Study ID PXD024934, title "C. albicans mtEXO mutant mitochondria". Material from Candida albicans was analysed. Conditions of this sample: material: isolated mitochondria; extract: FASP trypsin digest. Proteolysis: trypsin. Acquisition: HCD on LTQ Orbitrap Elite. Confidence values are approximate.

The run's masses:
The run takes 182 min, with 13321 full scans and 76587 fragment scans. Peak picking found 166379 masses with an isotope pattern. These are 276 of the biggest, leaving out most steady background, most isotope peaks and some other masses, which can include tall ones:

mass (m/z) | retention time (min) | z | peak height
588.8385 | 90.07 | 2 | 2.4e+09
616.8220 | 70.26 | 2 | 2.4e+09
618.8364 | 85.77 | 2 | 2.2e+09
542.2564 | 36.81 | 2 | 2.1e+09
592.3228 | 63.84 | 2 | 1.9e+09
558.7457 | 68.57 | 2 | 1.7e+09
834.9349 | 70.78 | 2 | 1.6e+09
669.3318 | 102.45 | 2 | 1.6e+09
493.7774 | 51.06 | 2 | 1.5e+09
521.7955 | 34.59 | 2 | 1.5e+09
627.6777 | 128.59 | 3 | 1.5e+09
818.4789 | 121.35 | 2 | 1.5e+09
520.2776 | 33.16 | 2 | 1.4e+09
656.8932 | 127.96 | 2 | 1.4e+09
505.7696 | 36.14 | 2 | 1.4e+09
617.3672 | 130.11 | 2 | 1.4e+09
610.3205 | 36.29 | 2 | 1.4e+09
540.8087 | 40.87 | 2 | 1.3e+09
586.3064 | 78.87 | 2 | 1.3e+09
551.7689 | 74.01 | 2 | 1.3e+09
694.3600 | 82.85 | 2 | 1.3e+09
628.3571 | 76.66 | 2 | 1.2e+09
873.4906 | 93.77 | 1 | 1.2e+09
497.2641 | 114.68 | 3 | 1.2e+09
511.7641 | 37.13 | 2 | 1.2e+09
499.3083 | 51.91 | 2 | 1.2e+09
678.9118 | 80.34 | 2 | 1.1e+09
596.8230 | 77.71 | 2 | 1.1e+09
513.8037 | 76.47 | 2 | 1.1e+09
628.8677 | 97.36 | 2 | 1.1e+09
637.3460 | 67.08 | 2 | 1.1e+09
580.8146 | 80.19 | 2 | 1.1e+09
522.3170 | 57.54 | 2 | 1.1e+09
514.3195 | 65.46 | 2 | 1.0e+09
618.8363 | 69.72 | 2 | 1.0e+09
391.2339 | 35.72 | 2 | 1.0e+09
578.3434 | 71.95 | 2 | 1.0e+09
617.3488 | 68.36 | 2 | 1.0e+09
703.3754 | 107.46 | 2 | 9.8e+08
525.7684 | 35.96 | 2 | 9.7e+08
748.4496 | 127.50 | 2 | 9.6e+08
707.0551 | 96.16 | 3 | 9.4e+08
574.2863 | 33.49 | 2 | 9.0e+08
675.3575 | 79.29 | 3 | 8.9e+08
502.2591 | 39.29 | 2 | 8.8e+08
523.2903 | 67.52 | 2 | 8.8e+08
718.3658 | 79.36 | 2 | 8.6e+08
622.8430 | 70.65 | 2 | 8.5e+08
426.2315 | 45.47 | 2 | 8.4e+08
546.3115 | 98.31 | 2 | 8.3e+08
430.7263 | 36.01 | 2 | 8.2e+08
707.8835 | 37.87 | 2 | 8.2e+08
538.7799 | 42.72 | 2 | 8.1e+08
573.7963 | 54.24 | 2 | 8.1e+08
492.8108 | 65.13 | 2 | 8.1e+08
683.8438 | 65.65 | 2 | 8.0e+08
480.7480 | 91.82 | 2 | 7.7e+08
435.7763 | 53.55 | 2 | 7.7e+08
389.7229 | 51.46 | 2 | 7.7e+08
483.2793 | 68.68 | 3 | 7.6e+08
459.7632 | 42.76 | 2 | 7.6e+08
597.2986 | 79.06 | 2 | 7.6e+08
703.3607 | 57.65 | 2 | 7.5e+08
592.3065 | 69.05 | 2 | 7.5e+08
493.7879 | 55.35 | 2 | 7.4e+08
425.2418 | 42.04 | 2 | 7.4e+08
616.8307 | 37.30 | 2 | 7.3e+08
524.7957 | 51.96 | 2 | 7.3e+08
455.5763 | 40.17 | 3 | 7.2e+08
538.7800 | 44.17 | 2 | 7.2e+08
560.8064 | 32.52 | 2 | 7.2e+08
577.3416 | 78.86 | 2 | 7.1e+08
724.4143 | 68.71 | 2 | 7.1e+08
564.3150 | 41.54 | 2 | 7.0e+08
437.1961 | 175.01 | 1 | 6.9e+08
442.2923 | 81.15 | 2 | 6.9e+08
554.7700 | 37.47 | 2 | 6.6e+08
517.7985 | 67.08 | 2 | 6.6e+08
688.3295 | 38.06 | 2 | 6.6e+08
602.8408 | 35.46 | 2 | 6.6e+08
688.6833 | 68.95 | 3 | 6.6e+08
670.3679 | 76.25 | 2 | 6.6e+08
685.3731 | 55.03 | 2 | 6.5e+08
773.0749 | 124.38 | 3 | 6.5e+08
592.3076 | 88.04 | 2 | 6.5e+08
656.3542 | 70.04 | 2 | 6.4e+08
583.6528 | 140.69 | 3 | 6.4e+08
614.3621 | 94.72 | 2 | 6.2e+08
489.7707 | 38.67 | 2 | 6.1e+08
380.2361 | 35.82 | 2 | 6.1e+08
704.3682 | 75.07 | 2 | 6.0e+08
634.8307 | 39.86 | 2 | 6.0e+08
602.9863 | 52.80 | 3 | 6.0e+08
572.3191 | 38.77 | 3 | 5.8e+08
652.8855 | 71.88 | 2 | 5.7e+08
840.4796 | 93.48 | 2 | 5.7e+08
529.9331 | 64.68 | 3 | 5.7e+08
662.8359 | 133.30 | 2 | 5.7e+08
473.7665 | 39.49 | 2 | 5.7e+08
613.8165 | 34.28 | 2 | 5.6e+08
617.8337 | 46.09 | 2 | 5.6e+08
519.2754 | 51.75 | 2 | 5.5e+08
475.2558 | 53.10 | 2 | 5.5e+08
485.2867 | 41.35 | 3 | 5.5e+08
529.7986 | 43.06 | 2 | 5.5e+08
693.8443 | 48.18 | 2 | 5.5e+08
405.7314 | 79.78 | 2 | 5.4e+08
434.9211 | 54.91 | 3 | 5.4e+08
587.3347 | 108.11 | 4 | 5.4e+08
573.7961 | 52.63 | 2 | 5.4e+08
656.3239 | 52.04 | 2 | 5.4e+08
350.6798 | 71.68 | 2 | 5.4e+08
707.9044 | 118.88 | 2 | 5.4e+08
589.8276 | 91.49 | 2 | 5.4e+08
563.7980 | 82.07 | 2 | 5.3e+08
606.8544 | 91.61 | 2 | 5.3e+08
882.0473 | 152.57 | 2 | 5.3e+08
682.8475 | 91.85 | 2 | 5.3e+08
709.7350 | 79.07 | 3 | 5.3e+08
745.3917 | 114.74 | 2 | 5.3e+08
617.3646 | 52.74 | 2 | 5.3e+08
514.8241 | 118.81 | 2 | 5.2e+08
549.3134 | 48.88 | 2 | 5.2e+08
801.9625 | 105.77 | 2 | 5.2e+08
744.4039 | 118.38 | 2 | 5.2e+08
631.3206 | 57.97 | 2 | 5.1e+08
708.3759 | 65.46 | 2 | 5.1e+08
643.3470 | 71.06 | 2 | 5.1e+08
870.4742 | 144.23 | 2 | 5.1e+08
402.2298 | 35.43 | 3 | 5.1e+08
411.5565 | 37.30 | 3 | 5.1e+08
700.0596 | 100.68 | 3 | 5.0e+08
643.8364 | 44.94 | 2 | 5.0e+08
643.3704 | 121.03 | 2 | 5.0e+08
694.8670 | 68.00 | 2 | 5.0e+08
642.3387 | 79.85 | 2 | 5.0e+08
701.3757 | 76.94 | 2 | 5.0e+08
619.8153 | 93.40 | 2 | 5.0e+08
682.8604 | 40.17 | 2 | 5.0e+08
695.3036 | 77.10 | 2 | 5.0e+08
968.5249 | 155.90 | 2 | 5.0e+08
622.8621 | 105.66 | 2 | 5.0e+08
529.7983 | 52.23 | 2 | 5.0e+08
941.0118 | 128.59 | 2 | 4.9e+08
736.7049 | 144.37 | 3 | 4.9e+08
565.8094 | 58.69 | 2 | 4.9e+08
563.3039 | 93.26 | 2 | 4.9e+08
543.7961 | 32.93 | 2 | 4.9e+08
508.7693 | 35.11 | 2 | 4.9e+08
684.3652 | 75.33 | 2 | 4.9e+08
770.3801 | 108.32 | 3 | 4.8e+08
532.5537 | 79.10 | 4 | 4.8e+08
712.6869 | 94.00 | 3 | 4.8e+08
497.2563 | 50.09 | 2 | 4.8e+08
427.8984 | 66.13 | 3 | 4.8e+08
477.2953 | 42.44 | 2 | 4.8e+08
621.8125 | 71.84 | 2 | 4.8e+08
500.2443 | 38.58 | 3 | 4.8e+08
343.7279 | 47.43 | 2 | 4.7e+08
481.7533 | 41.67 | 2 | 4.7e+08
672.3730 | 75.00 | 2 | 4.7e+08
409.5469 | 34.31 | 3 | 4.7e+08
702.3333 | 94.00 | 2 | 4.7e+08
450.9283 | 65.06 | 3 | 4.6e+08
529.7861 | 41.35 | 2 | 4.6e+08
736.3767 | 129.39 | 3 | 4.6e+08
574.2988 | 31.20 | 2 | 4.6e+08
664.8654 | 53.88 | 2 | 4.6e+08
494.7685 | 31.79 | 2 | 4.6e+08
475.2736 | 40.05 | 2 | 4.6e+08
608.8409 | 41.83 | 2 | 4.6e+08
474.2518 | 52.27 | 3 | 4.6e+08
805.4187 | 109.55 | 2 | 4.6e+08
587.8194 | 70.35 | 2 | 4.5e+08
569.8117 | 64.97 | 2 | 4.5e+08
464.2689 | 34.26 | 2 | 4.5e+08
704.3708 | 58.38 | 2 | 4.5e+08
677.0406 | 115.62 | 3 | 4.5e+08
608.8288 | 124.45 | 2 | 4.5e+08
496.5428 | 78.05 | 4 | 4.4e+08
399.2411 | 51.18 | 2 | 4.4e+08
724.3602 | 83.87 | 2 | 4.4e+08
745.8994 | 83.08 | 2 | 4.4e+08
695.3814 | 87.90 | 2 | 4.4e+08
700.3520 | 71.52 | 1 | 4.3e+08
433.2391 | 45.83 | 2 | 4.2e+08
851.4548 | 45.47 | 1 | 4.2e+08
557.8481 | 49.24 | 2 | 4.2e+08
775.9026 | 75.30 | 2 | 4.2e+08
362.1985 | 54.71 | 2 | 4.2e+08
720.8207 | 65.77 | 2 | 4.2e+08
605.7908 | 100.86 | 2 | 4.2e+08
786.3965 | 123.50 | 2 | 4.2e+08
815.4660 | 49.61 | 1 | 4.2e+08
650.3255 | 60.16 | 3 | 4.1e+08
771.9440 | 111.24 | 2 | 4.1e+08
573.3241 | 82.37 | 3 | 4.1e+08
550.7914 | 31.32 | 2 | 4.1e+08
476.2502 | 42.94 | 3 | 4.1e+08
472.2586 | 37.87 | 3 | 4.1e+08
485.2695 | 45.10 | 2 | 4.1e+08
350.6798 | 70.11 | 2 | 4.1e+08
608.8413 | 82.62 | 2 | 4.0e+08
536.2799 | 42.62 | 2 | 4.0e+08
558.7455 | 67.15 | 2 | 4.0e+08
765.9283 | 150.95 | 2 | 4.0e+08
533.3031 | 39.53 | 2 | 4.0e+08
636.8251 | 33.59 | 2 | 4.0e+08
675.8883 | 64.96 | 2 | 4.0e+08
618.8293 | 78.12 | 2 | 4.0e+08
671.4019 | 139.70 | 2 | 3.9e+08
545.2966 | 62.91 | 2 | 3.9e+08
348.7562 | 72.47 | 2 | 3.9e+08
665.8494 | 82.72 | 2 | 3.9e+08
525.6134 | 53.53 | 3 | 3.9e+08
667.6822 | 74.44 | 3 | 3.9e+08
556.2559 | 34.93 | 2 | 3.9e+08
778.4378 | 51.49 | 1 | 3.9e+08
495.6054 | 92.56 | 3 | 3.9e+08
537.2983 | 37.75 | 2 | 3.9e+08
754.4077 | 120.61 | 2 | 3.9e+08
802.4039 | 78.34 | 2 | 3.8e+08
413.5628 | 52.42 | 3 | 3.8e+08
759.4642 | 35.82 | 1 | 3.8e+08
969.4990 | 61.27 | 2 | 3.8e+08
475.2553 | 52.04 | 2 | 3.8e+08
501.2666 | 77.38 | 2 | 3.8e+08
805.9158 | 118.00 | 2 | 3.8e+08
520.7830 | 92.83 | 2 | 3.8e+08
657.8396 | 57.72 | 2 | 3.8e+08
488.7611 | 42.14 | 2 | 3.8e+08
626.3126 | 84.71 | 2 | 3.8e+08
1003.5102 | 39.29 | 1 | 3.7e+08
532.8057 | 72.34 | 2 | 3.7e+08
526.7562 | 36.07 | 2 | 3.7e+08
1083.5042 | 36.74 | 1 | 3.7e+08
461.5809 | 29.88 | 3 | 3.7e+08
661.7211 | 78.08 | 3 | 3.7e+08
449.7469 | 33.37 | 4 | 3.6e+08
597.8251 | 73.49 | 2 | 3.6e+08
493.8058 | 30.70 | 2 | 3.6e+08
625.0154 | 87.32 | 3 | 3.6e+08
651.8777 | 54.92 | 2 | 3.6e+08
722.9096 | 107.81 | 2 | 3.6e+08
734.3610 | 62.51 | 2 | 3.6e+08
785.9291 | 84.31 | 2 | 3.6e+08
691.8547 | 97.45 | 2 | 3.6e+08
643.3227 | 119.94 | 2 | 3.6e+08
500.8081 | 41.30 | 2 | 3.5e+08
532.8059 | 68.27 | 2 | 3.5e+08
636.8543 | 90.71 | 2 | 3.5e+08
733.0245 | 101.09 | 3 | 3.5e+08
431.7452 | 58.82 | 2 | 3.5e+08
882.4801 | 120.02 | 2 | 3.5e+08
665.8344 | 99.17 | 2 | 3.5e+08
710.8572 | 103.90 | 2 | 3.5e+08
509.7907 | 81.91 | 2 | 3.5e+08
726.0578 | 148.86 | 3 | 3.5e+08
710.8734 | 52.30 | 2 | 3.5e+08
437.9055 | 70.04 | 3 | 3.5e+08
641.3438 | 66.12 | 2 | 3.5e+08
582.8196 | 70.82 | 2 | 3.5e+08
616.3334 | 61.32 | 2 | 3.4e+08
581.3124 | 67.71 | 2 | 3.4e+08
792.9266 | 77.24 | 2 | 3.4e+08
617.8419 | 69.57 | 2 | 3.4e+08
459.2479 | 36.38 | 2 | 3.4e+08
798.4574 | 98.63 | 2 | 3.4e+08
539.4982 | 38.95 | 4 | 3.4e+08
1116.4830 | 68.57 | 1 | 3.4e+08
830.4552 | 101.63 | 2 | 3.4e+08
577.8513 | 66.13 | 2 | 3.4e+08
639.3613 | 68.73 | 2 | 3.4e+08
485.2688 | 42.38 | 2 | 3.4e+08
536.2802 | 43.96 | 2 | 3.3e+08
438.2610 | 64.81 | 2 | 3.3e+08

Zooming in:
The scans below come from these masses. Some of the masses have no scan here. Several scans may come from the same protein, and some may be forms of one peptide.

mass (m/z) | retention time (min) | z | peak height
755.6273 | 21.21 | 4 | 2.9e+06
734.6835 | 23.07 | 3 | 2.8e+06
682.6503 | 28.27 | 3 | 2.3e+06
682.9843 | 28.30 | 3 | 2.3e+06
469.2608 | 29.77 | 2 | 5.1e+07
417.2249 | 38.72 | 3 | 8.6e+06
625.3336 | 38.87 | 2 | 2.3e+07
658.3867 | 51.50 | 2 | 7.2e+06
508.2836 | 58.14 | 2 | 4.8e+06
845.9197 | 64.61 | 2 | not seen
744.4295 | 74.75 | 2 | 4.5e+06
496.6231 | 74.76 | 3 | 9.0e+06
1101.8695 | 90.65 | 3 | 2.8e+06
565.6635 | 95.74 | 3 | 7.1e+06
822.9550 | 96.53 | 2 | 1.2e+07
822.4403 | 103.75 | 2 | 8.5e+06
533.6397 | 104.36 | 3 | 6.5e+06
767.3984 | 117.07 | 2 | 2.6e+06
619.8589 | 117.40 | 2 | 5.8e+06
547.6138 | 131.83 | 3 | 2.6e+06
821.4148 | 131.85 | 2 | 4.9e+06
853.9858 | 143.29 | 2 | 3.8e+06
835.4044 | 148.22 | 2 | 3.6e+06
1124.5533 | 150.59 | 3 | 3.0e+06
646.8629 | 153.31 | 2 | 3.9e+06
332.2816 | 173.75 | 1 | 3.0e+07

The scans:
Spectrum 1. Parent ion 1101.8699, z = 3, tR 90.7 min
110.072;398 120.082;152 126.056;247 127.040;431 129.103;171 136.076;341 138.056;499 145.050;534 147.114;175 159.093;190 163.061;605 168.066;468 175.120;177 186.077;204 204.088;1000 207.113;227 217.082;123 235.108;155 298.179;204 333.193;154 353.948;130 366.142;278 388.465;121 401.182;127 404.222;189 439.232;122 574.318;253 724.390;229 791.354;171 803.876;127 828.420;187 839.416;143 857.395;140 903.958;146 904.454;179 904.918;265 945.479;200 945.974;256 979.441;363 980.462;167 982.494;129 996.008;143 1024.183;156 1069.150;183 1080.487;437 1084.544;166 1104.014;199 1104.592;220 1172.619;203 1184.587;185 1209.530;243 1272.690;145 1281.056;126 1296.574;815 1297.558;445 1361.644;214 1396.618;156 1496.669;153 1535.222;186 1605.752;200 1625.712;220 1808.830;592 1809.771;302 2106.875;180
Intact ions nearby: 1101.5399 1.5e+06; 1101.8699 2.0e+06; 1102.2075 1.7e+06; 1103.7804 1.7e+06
What each peak is:
110.072,Imm-H
136.076,Imm-Y
175.120,y1
207.113,a2
235.108,b2
401.182,b4-H2O
439.232,internal-LHTS
724.390,b13++
791.354,y7
903.958,b16++
904.454,b16++ M+1
945.479,b17-H2O++
945.974,b17-NH3++
979.441,y9
1080.487,y10
1209.530,y11
1296.574,y12
1496.669,y14
1625.712,y15
Plausible peptides:
1) YAPSLLHTSLLHNTEETVSETSTSSQANER isolated at M+1 (confidence 0.90)
From: DNA replication licensing factor MCM6 (MCM6, A0A1D8PS48)

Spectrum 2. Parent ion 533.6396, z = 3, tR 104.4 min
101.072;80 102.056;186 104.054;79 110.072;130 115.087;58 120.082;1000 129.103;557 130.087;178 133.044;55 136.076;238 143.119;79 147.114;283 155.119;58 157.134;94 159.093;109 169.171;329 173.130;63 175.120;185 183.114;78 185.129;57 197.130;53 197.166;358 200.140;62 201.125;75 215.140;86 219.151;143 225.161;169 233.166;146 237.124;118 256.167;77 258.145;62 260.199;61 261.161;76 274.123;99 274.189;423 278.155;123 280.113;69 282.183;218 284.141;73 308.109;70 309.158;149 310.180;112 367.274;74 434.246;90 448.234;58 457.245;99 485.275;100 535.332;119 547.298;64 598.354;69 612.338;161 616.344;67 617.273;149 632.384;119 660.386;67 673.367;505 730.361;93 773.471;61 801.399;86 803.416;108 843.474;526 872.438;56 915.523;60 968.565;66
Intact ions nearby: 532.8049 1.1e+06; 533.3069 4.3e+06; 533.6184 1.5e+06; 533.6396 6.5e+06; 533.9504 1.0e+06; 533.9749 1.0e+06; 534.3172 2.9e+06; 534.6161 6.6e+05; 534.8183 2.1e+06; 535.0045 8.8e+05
What each peak is:
104.054,Imm-M
120.082,Imm-F
129.103,y1-H2O
130.087,y1-NH3
147.114,y1
159.093,Imm-W
219.151,a2
256.167,internal-VVG
278.155,y2
309.158,internal-PPN
434.246,y4
612.338,y11++
632.384,y6
915.523,y8
Plausible peptides:
1) VFKPPNPWVVGVMK isolated at M+1 (confidence 0.90)
From: General negative regulator of transcription subunit 1 (CDC39, A0A1D8PQD2)

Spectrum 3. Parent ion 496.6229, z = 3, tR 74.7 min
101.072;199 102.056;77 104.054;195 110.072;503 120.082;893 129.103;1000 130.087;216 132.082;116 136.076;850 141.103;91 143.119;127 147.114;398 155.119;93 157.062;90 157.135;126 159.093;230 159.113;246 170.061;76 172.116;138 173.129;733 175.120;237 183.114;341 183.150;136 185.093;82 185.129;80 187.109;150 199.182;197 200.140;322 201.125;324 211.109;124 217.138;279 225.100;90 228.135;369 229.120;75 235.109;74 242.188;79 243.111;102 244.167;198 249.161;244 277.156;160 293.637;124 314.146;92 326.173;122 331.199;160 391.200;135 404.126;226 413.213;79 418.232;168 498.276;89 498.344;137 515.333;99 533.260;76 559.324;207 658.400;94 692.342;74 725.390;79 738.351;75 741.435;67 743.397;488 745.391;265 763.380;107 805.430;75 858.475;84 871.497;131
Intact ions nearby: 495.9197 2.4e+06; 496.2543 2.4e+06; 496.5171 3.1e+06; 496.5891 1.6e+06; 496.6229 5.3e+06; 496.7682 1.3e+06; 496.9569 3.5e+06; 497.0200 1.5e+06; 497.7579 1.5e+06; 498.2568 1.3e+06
What each peak is:
129.103,y1-H2O
130.087,y1-NH3
136.076,Imm-Y
147.114,y1
200.140,a2
211.109,b2-NH3
228.135,b2
326.173,internal-PID
331.199,y3
391.200,internal-NLY
418.232,y4
533.260,y5
725.390,y7-H2O
743.397,y7
871.497,y8
Plausible peptides:
1) INLYIKPIDSPSK (confidence 0.98)
From: ER membrane protein complex subunit 10 (CAALFM_CR10130WA, A0A1D8PU54)

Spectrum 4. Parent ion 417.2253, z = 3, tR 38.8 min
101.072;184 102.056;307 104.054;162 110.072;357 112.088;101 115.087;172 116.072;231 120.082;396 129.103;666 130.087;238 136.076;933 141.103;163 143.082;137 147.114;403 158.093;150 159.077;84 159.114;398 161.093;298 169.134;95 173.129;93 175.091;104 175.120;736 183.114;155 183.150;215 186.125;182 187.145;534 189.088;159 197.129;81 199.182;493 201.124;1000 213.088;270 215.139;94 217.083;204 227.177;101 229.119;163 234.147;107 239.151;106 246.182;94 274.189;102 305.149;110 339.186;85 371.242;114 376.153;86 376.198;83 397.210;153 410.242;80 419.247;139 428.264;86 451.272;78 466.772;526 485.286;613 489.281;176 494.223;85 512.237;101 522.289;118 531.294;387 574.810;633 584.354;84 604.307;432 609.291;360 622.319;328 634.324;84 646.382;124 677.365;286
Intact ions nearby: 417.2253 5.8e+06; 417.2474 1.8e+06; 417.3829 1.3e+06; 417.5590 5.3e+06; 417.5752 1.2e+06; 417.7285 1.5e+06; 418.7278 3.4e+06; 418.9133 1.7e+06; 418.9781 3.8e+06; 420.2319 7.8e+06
What each peak is:
102.056,Imm-E
112.088,Imm-R-NH3
136.076,Imm-Y
158.093,y1-NH3
161.093,a2
175.120,y1
189.088,b2
339.186,y5++
451.272,y3
466.772,y7++
522.289,y8-H2O++
531.294,y8++
574.810,y9++
677.365,y5
Plausible peptides:
1) TSEVRPELYR (confidence 0.99)
From: DNA replication licensing factor MCM6 (MCM6, A0A1D8PS48)

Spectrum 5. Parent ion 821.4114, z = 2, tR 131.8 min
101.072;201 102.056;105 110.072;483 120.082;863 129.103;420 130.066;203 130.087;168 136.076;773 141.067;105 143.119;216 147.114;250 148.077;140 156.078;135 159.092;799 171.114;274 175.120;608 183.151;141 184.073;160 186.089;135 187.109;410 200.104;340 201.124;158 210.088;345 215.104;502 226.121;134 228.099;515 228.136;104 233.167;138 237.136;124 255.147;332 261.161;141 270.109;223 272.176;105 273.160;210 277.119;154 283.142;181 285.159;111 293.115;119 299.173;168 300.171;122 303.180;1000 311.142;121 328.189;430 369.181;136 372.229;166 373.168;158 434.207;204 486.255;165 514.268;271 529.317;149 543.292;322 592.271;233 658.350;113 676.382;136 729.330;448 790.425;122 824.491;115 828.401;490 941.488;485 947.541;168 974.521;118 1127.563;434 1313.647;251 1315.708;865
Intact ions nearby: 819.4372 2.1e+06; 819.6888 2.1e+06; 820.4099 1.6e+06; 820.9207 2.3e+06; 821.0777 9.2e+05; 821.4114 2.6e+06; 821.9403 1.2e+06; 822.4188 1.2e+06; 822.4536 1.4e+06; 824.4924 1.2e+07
What each peak is:
101.072,Imm-Q
110.072,Imm-H
159.092,Imm-W
175.120,y1
187.109,a2
215.104,b2
303.180,y2
328.189,b3
486.255,internal-IWW
514.268,b4
592.271,y5
729.330,y6
828.401,y7
941.488,y8
1127.563,y9
1313.647,y10
Plausible peptides:
1) DVIWWLVHSSDQR isolated at M+1 (confidence 0.90)
From: General negative regulator of transcription subunit 1 (CDC39, A0A1D8PQD2)

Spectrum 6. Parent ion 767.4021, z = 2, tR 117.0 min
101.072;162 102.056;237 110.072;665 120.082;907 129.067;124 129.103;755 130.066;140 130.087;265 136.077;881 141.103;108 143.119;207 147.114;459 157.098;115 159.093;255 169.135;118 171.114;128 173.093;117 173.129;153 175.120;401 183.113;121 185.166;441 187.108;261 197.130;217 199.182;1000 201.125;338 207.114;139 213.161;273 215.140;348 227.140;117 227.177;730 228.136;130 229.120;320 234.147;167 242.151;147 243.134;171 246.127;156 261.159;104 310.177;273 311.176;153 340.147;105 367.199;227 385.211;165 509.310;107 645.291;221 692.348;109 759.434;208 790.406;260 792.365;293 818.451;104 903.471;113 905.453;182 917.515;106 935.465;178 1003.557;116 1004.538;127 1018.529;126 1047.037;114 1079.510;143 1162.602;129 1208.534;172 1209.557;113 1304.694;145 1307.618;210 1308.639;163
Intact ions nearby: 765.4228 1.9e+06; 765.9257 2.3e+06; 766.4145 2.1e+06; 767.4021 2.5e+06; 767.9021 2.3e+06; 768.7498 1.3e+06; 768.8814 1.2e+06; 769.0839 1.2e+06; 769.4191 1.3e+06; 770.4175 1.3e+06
What each peak is:
102.056,Imm-E
120.082,Imm-F
129.103,y1-H2O
130.087,y1-NH3
136.077,Imm-Y
147.114,y1
199.182,a2
227.177,b2
310.177,y2
645.291,y5
792.365,y6
905.453,y7
1079.510,y9
1307.618,y11
Plausible peptides:
1) ILVESSLFGYDYK (confidence 0.99)
From: General negative regulator of transcription subunit 1 (CDC39, A0A1D8PQD2)

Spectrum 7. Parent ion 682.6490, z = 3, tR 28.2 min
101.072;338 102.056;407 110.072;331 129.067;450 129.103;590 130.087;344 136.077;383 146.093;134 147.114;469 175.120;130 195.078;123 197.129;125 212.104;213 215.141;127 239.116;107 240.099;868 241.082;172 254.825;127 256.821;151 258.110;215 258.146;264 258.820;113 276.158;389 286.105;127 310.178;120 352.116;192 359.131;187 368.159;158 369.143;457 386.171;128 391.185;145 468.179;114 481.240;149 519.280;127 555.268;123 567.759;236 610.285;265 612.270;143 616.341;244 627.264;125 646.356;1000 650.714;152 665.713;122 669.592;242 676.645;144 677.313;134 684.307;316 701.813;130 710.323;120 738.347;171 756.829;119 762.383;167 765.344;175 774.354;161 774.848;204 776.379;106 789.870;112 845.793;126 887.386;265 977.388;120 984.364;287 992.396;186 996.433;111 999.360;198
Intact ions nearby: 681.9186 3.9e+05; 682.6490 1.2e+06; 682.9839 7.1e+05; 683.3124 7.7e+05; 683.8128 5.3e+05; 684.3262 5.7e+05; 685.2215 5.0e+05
What each peak is:
101.072,a1
102.056,Imm-E
129.103,y1-H2O
130.087,y1-NH3
147.114,y1
239.116,b2-H2O
240.099,b2-NH3
258.146,y2-H2O
276.158,y2
368.159,b3-H2O
369.143,b3-NH3
386.171,b3
391.185,y3
481.240,b4-H2O
519.280,y4
610.285,b5-H2O
676.645,precursor-H2O+++
738.347,b6-H2O
765.344,y12-H2O++
774.354,y12++
776.379,y6
996.433,b8-NH3
Plausible peptides:
1) QQELEQEQEQEQKDEK (confidence 0.90)
From: General negative regulator of transcription subunit 1 (CDC39, A0A1D8PQD2)

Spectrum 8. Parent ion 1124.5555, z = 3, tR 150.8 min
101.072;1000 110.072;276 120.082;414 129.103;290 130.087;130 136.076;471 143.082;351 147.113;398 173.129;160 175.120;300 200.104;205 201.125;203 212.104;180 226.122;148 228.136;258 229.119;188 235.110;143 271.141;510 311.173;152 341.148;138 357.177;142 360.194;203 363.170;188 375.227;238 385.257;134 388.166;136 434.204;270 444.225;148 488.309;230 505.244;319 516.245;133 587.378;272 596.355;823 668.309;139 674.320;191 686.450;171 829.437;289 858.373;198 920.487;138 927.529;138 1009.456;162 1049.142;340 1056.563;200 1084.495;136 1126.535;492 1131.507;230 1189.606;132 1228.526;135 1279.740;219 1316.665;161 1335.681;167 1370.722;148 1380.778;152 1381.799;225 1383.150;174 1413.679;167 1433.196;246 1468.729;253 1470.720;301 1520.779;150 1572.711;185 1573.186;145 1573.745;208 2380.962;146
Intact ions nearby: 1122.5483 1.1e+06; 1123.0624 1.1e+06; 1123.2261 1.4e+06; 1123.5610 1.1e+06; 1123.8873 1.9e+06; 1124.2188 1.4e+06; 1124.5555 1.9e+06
What each peak is:
101.072,Imm-Q
110.072,Imm-H
120.082,Imm-F
129.103,y1-H2O
130.087,y1-NH3
136.076,Imm-Y
143.082,b2
147.113,y1
271.141,b3
341.148,internal-ENP
357.177,internal-NEI
363.170,internal-AQY
375.227,y3
388.166,internal-NC(+57.02)L
434.204,b4
488.309,y4
505.244,b5
587.378,y5
686.450,y6
1189.606,y20++
Plausible peptides:
1) AAQYAVNC(+57.02)LFTQTHENPMSNEIYVVILDK isolated at M+3 (confidence 0.45)
2) AAQYAVN(+0.98)C(+57.02)LFTQTHENPMSNEIYVVILDK isolated at M+2 (confidence 0.35)
3) AAQYAVNC(+57.02)LFTQTHENPMSN(+0.98)EIYVVILDK isolated at M+2 (confidence 0.05)
4) AAQYAVNC(+57.02)LFTQTHEN(+0.98)PMSNEIYVVILDK isolated at M+2 (confidence 0.05)
A deamidated peptide is hard to tell from a heavier isotope of the unmodified one.
From: General negative regulator of transcription subunit 1 (CDC39, A0A1D8PQD2)

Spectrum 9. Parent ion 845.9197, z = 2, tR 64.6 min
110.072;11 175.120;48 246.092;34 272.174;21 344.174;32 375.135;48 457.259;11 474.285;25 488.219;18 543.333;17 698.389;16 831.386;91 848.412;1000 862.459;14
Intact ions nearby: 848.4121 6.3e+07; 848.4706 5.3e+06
What each peak is:
175.120,y1
698.389,y6
Plausible peptides:
1) TIGYATQEEPPESIR (confidence 0.60)
From: General negative regulator of transcription subunit 1 (CDC39, A0A1D8PQD2), if the peptide is right

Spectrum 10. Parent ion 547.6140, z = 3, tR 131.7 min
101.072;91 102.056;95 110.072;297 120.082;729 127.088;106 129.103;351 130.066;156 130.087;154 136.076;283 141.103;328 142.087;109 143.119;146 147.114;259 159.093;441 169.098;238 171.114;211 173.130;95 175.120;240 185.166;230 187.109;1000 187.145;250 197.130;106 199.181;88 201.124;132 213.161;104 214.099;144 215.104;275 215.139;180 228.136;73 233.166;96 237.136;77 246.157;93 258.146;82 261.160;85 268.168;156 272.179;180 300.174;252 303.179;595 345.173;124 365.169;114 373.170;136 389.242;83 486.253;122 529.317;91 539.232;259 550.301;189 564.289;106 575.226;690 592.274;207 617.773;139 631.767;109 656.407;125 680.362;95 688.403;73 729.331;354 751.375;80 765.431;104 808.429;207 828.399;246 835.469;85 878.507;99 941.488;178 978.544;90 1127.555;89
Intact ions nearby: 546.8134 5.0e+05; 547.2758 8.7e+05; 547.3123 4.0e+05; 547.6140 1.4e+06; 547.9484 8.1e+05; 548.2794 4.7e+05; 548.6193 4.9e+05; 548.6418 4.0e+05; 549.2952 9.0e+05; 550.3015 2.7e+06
What each peak is:
101.072,Imm-Q
110.072,Imm-H
159.093,Imm-W
175.120,y1
187.109,a2
215.104,b2
303.179,y2
365.169,y6++
486.253,internal-IWW
564.289,y9++
592.274,y5
729.331,y6
828.399,y7
941.488,y8
1127.555,y9
Plausible peptides:
1) DVIWWLVHSSDQR (confidence 0.99)
From: General negative regulator of transcription subunit 1 (CDC39, A0A1D8PQD2)

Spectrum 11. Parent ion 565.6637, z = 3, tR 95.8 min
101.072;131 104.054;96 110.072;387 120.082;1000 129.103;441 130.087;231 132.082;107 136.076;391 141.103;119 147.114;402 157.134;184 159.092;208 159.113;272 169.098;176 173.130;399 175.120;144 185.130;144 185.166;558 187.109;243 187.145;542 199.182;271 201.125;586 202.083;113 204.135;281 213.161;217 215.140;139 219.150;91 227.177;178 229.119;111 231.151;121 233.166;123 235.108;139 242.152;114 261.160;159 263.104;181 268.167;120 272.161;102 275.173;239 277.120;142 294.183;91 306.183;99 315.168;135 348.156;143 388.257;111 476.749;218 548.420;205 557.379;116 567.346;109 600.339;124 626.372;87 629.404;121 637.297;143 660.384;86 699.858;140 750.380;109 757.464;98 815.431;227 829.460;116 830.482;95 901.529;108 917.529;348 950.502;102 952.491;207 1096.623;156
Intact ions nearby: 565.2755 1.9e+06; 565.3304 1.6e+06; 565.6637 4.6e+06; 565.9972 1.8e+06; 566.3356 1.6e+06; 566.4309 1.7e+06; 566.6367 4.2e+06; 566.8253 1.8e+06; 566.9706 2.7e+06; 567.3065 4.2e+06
What each peak is:
110.072,Imm-H
120.082,Imm-F
129.103,y1-H2O
130.087,y1-NH3
147.114,y1
185.166,a2
213.161,b2
268.167,internal-PAV
272.161,internal-SIA
315.168,internal-NSI
829.460,y7
1096.623,y10
Plausible peptides:
1) LVNSIAPAVFGHEVIK isolated at M+1 (confidence 0.40)
From: DNA replication licensing factor MCM6 (MCM6, A0A1D8PS48), if the peptide is right

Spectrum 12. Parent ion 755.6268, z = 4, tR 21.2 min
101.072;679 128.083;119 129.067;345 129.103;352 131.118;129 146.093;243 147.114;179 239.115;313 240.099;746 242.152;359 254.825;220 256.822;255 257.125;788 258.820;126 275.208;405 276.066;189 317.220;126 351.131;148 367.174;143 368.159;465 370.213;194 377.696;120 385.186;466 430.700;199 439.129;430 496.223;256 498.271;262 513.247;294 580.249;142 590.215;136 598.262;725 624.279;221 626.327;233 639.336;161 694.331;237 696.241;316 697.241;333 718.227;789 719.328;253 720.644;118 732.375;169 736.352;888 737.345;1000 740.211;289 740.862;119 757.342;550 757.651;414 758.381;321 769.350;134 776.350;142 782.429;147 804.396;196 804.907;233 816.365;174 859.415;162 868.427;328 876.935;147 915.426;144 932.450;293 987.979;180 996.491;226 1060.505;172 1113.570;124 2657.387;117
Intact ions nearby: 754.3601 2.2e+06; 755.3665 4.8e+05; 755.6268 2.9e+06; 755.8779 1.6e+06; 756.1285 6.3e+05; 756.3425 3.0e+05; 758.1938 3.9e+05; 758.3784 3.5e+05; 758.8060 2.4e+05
What each peak is:
101.072,Imm-Q
129.103,y1-H2O
147.114,y1
242.152,b2
275.208,y2
370.213,b3
385.186,internal-QQQ
498.271,b4
513.247,internal-QQQQ
626.327,b5
737.345,b6-NH3
804.396,y13-NH3++
868.427,y14-NH3++
876.935,y14++
932.450,y15-NH3++
996.491,y16-NH3++
1060.505,y17-NH3++
Plausible peptides:
1) IQQQQQQQQQQQQQQHQLSEQDKK isolated at M+1 (confidence 0.70)
From: General negative regulator of transcription subunit 1 (CDC39, A0A1D8PQD2), if the peptide is right

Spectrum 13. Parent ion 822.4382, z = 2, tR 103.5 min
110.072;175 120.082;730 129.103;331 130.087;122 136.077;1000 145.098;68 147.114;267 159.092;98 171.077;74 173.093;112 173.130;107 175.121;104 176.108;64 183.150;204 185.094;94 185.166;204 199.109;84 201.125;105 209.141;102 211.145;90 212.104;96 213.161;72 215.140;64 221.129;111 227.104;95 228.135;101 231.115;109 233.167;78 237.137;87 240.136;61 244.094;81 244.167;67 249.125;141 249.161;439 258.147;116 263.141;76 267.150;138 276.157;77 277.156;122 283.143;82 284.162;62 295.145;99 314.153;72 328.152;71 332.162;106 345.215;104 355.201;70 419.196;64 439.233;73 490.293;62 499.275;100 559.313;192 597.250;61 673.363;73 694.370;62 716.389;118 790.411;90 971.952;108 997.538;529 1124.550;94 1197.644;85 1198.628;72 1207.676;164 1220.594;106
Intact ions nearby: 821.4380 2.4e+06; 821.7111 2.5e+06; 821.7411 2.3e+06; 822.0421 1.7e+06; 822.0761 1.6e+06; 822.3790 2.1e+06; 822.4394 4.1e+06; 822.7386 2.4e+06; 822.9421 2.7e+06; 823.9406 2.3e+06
What each peak is:
120.082,Imm-F
129.103,y1-H2O
130.087,y1-NH3
147.114,y1
221.129,a2
231.115,b2-H2O
249.125,b2
332.162,b3-H2O
419.196,b4-H2O
439.233,internal-PNLN
499.275,y9++
559.313,y5
997.538,y9
1207.676,y11
Plausible peptides:
1) FTTSPIPNLNPDSLK (confidence 0.90)
From: ER membrane protein complex subunit 10 (CAALFM_CR10130WA, A0A1D8PU54)

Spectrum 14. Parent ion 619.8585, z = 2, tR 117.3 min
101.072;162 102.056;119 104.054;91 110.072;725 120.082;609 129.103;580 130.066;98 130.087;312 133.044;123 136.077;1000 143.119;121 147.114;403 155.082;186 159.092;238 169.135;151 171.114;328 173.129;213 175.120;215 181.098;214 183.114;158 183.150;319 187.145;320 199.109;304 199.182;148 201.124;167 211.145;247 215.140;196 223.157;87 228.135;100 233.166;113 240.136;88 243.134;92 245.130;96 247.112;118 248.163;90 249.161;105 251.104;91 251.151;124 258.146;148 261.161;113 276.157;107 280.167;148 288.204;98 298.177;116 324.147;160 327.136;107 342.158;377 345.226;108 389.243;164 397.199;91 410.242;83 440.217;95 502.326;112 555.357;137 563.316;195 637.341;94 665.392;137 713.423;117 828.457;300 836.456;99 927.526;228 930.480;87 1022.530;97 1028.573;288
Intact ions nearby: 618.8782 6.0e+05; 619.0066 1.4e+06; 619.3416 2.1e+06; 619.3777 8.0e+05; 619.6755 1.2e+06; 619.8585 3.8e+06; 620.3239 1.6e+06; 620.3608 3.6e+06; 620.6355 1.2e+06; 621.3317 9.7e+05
What each peak is:
102.056,Imm-E
129.103,y1-H2O
130.087,y1-NH3
136.077,Imm-Y
147.114,y1
183.150,a2
211.145,b2
258.146,y2-H2O
276.157,y2
280.167,internal-PTV-H2O
298.177,internal-PTV
389.243,y3
502.326,y4
563.316,y9++
665.392,y5
828.457,y6
927.526,y7
1028.573,y8
Plausible peptides:
1) IPTVYYLLEK (confidence 0.99)
From: General negative regulator of transcription subunit 1 (CDC39, A0A1D8PQD2)

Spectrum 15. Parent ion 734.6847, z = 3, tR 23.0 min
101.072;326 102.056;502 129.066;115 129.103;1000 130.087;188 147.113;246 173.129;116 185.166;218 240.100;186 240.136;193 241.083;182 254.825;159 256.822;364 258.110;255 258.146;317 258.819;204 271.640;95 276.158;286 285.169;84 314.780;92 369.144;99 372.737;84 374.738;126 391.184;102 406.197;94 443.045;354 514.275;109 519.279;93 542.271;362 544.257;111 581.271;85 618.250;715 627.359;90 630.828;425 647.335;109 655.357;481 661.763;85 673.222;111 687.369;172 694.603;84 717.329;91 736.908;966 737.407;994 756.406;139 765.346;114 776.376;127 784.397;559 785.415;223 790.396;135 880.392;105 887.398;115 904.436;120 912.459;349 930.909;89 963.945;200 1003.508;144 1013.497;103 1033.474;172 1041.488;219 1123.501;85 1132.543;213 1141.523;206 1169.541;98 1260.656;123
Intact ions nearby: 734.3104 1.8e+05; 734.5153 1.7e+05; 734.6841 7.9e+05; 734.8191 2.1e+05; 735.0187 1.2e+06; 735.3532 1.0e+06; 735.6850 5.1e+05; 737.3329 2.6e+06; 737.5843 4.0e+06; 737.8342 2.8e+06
Against scan 7, this peptide measures about 156.11 Da heavier. Recurring here: that scan's y1, y2, y3, y4 and y6. Moved by the same mass: scan 7's b3 to 542.271 (b4 here).
What each peak is:
101.072,Imm-Q
102.056,Imm-E
129.103,y1-H2O
130.087,y1-NH3
147.113,y1
258.146,y2-H2O
271.640,b4++
276.158,y2
285.169,b2
391.184,y3
514.275,a4
519.279,y4
542.271,b4
581.271,y9++
627.359,a5
647.335,y5
655.357,b5
756.406,a6
765.346,y12-H2O++
776.376,y6
784.397,b6
887.398,y7-NH3
904.436,y7
912.459,b7
963.945,b15++
1013.497,a8
1033.474,y8
1041.488,b8
1169.541,b9
Plausible peptides:
1) RQQELEQEQEQEQKDEK (confidence 0.99)
From: General negative regulator of transcription subunit 1 (CDC39, A0A1D8PQD2)

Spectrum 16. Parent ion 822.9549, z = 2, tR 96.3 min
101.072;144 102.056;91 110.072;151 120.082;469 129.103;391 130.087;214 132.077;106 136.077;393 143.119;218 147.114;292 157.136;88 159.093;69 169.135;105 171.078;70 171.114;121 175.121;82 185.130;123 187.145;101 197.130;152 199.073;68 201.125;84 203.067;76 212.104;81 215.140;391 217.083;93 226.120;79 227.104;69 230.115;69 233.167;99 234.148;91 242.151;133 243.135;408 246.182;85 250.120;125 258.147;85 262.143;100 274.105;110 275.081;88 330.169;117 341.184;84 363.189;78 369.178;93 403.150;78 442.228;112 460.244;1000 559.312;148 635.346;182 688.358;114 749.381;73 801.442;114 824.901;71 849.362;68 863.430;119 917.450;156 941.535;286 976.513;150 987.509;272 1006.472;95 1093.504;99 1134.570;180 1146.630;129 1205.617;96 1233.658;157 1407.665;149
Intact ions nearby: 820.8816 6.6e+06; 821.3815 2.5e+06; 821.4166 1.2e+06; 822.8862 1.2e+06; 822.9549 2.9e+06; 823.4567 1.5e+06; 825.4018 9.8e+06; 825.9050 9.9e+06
What each peak is:
101.072,Imm-Q
102.056,Imm-E
129.103,y1-H2O
130.087,y1-NH3
136.077,Imm-Y
143.119,a2
147.114,y1
171.114,b2
246.182,y2
258.147,internal-SGI
635.346,y5
749.381,y6
863.430,y7
976.513,y8
1146.630,y10
1233.658,y11
Plausible peptides:
1) GLIQSGILNNPEYVK (confidence 0.99)
From: General negative regulator of transcription subunit 1 (CDC39, A0A1D8PQD2)

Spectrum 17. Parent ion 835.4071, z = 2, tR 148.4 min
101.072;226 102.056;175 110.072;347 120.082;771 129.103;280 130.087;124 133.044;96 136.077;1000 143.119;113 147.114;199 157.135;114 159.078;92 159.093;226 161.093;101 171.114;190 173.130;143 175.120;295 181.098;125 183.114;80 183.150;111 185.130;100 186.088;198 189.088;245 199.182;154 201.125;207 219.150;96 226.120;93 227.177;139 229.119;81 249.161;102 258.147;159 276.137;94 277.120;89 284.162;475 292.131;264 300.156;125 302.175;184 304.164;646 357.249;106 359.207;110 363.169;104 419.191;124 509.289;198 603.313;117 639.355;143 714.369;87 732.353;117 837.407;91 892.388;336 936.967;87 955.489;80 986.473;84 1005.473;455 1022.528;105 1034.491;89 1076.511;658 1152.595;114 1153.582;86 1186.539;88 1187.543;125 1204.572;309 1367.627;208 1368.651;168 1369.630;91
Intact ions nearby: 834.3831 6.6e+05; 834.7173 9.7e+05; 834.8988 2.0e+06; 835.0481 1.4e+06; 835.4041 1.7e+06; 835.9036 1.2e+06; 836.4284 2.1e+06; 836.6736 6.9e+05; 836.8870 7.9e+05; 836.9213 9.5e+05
What each peak is:
101.072,Imm-Q
102.056,Imm-E
133.044,Imm-C(cam)
136.077,Imm-Y
157.135,internal-AL-CO
161.093,a2
173.130,internal-SI-CO
175.120,y1
183.114,internal-SI-H2O
185.130,internal-AL
189.088,b2
201.125,internal-SI
229.119,internal-LD
284.162,b3-H2O
292.131,internal-YQ
300.156,internal-ALD
302.175,b3
304.164,y2
363.169,internal-YQA
419.191,y3
603.313,y5
732.353,y6
892.388,y7
1005.473,y8
1076.511,y9
1187.543,y10-NH3
1204.572,y10
1367.627,y11
Plausible peptides:
1) TSIYQALC(+57.02)EALDER isolated at M+1 (confidence 0.99)
From: General negative regulator of transcription subunit 1 (CDC39, A0A1D8PQD2)

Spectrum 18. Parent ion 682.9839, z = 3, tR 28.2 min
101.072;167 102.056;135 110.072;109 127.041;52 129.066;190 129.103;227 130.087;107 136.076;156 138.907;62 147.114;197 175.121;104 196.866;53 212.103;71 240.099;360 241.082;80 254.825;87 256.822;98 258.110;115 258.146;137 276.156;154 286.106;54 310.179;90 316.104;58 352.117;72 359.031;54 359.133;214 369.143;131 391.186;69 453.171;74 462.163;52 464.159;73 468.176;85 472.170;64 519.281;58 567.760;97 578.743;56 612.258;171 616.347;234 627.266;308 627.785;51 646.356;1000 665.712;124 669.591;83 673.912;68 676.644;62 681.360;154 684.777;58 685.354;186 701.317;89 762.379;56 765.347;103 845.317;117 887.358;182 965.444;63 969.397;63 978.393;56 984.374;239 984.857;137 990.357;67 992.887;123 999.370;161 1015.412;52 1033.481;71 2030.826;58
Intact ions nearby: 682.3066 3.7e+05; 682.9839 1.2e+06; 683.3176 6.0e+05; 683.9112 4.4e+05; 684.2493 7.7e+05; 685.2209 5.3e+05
What each peak is:
101.072,a1
102.056,Imm-E
129.103,y1-H2O
130.087,y1-NH3
147.114,y1
240.099,b2-NH3
258.146,y2-H2O
276.156,y2
369.143,b3-NH3
391.186,y3
519.281,y4
676.644,precursor-H2O+++
701.317,y11-NH3++
765.347,y12-H2O++
1033.481,y8
Plausible peptides:
1) QQELEQEQEQEQKDEK isolated at M+1 (confidence 0.40)
2) QQ(+0.98)ELEQEQEQEQKDEK (confidence 0.35)
3) Q(+0.98)QELEQEQEQEQKDEK (confidence 0.10)
A deamidated peptide is hard to tell from a heavier isotope of the unmodified one.
From: General negative regulator of transcription subunit 1 (CDC39, A0A1D8PQD2)

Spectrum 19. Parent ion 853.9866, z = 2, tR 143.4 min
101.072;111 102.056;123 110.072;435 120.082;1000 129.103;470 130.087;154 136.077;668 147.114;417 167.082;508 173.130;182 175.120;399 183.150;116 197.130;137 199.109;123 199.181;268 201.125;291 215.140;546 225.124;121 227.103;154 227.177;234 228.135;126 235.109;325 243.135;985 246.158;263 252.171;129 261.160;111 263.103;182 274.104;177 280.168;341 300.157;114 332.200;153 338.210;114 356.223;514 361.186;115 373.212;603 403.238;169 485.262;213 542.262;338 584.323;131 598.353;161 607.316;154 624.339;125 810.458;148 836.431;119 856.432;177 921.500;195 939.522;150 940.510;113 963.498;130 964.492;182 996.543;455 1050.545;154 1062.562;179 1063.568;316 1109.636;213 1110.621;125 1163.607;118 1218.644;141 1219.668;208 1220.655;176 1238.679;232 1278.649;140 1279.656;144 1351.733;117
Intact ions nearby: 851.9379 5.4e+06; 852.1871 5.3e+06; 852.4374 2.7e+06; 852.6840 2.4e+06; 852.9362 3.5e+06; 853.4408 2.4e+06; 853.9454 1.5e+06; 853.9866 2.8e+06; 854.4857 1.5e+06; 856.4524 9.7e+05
What each peak is:
102.056,a1
129.103,y1-H2O
130.087,y1-NH3
147.114,y1
215.140,a2
225.124,b2-H2O
243.135,b2
300.157,internal-EIG
338.210,b3-H2O
356.223,b3
373.212,y3
598.353,b5
921.500,y8-H2O
939.522,y8
996.543,y9
1109.636,y10
1220.655,y11-H2O
1238.679,y11
1351.733,y12
Plausible peptides:
1) ELLIEIGPENLLPEK (confidence 0.99)
From: General negative regulator of transcription subunit 1 (CDC39, A0A1D8PQD2)

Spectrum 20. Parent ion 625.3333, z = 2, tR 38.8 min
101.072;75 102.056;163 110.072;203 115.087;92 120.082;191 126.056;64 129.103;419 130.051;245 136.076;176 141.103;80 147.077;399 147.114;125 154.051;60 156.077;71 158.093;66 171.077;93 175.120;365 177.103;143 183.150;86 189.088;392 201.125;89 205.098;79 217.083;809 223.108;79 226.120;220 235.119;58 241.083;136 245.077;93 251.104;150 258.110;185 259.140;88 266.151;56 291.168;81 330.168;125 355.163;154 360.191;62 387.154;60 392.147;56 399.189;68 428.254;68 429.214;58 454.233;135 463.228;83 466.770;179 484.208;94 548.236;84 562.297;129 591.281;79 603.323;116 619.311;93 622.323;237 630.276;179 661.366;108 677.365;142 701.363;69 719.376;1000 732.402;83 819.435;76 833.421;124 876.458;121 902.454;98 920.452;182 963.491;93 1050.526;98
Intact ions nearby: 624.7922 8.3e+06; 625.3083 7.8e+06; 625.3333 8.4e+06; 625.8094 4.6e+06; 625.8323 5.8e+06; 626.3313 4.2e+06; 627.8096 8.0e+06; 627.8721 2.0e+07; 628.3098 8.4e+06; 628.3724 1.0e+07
The same neutral mass as scan 4, in a different charge state and at about the same time. Shared peaks include scan 4's b2, y1, y5 and y7++.
What each peak is:
102.056,Imm-E
136.076,Imm-Y
158.093,y1-NH3
171.077,b2-H2O
175.120,y1
189.088,b2
399.189,b4-H2O
466.770,y7++
562.297,y4-H2O
677.365,y5
Plausible peptides:
1) TSEVRPELYR (confidence 0.90)
From: DNA replication licensing factor MCM6 (MCM6, A0A1D8PS48)
Likely also present: SELSNPPAYGSK, 2+, precursor 625.31. Ions: y1 147.114, b2 217.083, y3 291.168, b3 330.168, y4 454.233, y6 622.323, y7 719.376, y9 920.452

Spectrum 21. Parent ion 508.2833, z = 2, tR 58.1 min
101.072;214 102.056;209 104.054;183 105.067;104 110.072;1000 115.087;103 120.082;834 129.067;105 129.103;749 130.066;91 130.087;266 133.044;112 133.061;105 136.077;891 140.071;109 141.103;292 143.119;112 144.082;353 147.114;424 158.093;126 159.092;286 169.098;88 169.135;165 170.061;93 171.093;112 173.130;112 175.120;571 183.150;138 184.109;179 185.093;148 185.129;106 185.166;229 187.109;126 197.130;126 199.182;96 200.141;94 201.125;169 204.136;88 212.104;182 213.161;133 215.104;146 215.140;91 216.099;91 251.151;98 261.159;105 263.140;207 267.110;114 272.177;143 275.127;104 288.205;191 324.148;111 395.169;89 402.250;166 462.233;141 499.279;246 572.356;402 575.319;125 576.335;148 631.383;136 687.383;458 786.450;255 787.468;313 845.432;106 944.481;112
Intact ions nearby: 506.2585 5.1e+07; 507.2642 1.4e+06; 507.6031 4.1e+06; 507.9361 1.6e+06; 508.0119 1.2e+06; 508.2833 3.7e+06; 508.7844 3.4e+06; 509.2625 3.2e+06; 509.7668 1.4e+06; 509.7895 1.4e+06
What each peak is:
101.072,a1
158.093,y1-NH3
175.120,y1
212.104,b2-H2O
288.205,y2
402.250,y3
499.279,precursor-H2O++
572.356,y5
687.383,y6
786.450,y7
Plausible peptides:
1) QTVDGINLR (confidence 0.99)
From: DNA replication licensing factor MCM6 (MCM6, A0A1D8PS48)

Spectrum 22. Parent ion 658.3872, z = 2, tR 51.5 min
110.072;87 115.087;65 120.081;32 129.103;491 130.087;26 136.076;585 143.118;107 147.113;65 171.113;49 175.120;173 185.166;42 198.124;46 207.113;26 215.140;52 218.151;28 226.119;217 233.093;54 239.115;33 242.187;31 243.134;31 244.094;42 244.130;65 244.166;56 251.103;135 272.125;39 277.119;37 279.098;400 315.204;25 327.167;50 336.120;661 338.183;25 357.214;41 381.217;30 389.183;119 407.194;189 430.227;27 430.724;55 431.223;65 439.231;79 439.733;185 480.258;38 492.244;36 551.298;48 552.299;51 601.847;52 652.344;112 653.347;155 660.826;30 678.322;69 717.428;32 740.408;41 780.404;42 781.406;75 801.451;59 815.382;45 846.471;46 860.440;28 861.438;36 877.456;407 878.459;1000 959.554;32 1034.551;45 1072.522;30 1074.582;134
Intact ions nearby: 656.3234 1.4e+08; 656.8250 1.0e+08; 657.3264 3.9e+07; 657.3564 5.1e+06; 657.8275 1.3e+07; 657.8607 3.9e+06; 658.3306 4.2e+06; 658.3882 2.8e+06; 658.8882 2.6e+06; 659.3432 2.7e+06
What each peak is:
175.120,y1
242.187,b2
357.214,b3
601.847,y10++
717.428,y6
846.471,y7
959.554,y8
1074.582,y9
Plausible peptides:
1) IKDIEQSTIIR (confidence 0.90)
From: General negative regulator of transcription subunit 1 (CDC39, A0A1D8PQD2)

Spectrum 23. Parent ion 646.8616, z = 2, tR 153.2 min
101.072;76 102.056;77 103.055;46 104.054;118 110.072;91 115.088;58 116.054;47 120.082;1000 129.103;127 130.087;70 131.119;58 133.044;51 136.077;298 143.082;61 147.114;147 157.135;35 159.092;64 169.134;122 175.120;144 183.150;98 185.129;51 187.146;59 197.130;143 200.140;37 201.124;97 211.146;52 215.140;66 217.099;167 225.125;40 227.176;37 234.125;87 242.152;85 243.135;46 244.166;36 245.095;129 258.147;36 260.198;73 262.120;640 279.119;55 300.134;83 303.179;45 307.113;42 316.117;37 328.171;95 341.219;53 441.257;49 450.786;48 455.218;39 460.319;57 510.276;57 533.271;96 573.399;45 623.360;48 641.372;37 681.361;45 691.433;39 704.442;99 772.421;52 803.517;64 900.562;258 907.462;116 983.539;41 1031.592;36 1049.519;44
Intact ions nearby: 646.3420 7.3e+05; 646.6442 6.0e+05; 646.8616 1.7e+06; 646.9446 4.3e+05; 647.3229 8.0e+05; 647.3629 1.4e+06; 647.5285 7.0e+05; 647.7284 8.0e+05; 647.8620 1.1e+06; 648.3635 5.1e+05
What each peak is:
104.054,Imm-M
120.082,Imm-F
129.103,y1-H2O
130.087,y1-NH3
147.114,y1
169.134,internal-PV-CO
197.130,internal-PV
201.124,internal-LS
227.176,internal-LL
234.125,a2
245.095,b2-NH3
260.198,y2
262.120,b2
328.171,internal-MPV
441.257,internal-PVML
450.786,y8++
460.319,y4
573.399,y5
641.372,internal-PVMLSL
704.442,y6
803.517,y7
900.562,y8
Plausible peptides:
1) FNMPVMLSLLK (confidence 0.99)
From: General negative regulator of transcription subunit 1 (CDC39, A0A1D8PQD2)

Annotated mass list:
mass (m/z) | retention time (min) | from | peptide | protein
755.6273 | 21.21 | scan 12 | IQQQQQQQQQQQQQQHQLSEQDKK isolated at M+1 (uncertain) | CDC39, if the peptide is right
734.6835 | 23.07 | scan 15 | RQQELEQEQEQEQKDEK | CDC39
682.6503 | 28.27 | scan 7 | QQELEQEQEQEQKDEK | CDC39
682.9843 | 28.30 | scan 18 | QQELEQEQEQEQKDEK isolated at M+1 (uncertain) | CDC39
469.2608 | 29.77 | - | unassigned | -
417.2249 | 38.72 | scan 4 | TSEVRPELYR | MCM6
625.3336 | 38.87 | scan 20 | TSEVRPELYR | MCM6
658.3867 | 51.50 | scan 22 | IKDIEQSTIIR | CDC39
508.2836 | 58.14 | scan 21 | QTVDGINLR | MCM6
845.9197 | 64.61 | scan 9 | TIGYATQEEPPESIR (uncertain) | CDC39, if the peptide is right
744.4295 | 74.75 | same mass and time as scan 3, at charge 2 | INLYIKPIDSPSK | ER membrane protein complex subunit 10 (A0A1D8PU54)
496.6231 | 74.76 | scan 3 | INLYIKPIDSPSK | ER membrane protein complex subunit 10 (A0A1D8PU54)
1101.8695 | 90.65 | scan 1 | YAPSLLHTSLLHNTEETVSETSTSSQANER isolated at M+1 | MCM6
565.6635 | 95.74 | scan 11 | LVNSIAPAVFGHEVIK isolated at M+1 (only a guess) | MCM6, if the peptide is right
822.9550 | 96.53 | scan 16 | GLIQSGILNNPEYVK | CDC39
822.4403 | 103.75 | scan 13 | FTTSPIPNLNPDSLK | ER membrane protein complex subunit 10 (A0A1D8PU54)
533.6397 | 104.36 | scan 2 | VFKPPNPWVVGVMK isolated at M+1 | CDC39
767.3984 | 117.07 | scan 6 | ILVESSLFGYDYK | CDC39
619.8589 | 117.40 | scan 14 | IPTVYYLLEK | CDC39
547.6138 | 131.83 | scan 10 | DVIWWLVHSSDQR | CDC39
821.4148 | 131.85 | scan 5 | DVIWWLVHSSDQR isolated at M+1 | CDC39
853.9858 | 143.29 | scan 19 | ELLIEIGPENLLPEK | CDC39
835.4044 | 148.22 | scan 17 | TSIYQALC(+57.02)EALDER isolated at M+1 | CDC39
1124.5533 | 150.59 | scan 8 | AAQYAVNC(+57.02)LFTQTHENPMSNEIYVVILDK isolated at M+3 (uncertain) | CDC39
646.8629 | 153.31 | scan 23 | FNMPVMLSLLK | CDC39
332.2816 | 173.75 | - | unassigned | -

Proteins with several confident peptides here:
- Scans 1, 4, 20 and 21: 3 peptides of DNA replication licensing factor MCM6 (MCM6, A0A1D8PS48). These scans cover residues 161-190, 226-235 and 459-467 of its 880 residues. Scan 11 may belong here too.
- Scans 2, 5, 6, 7, 8, 10, 14, 15, 16, 17, 18, 19, 22 and 23: 12 peptides of General negative regulator of transcription subunit 1 (CDC39, A0A1D8PQD2). These scans cover residues 5-19, 335-347, 361-374, 405-414, 808-821, 851-861, 1298-1326, 1337-1349, 1351-1361, 1487-1501 and 1684-1700 of its 2016 residues. Scans 9 and 12 may belong here too.
- Scans 3 and 13: 2 peptides of ER membrane protein complex subunit 10 (CAALFM_CR10130WA, A0A1D8PU54). These scans cover residues 51-63 and 150-164 of its 244 residues.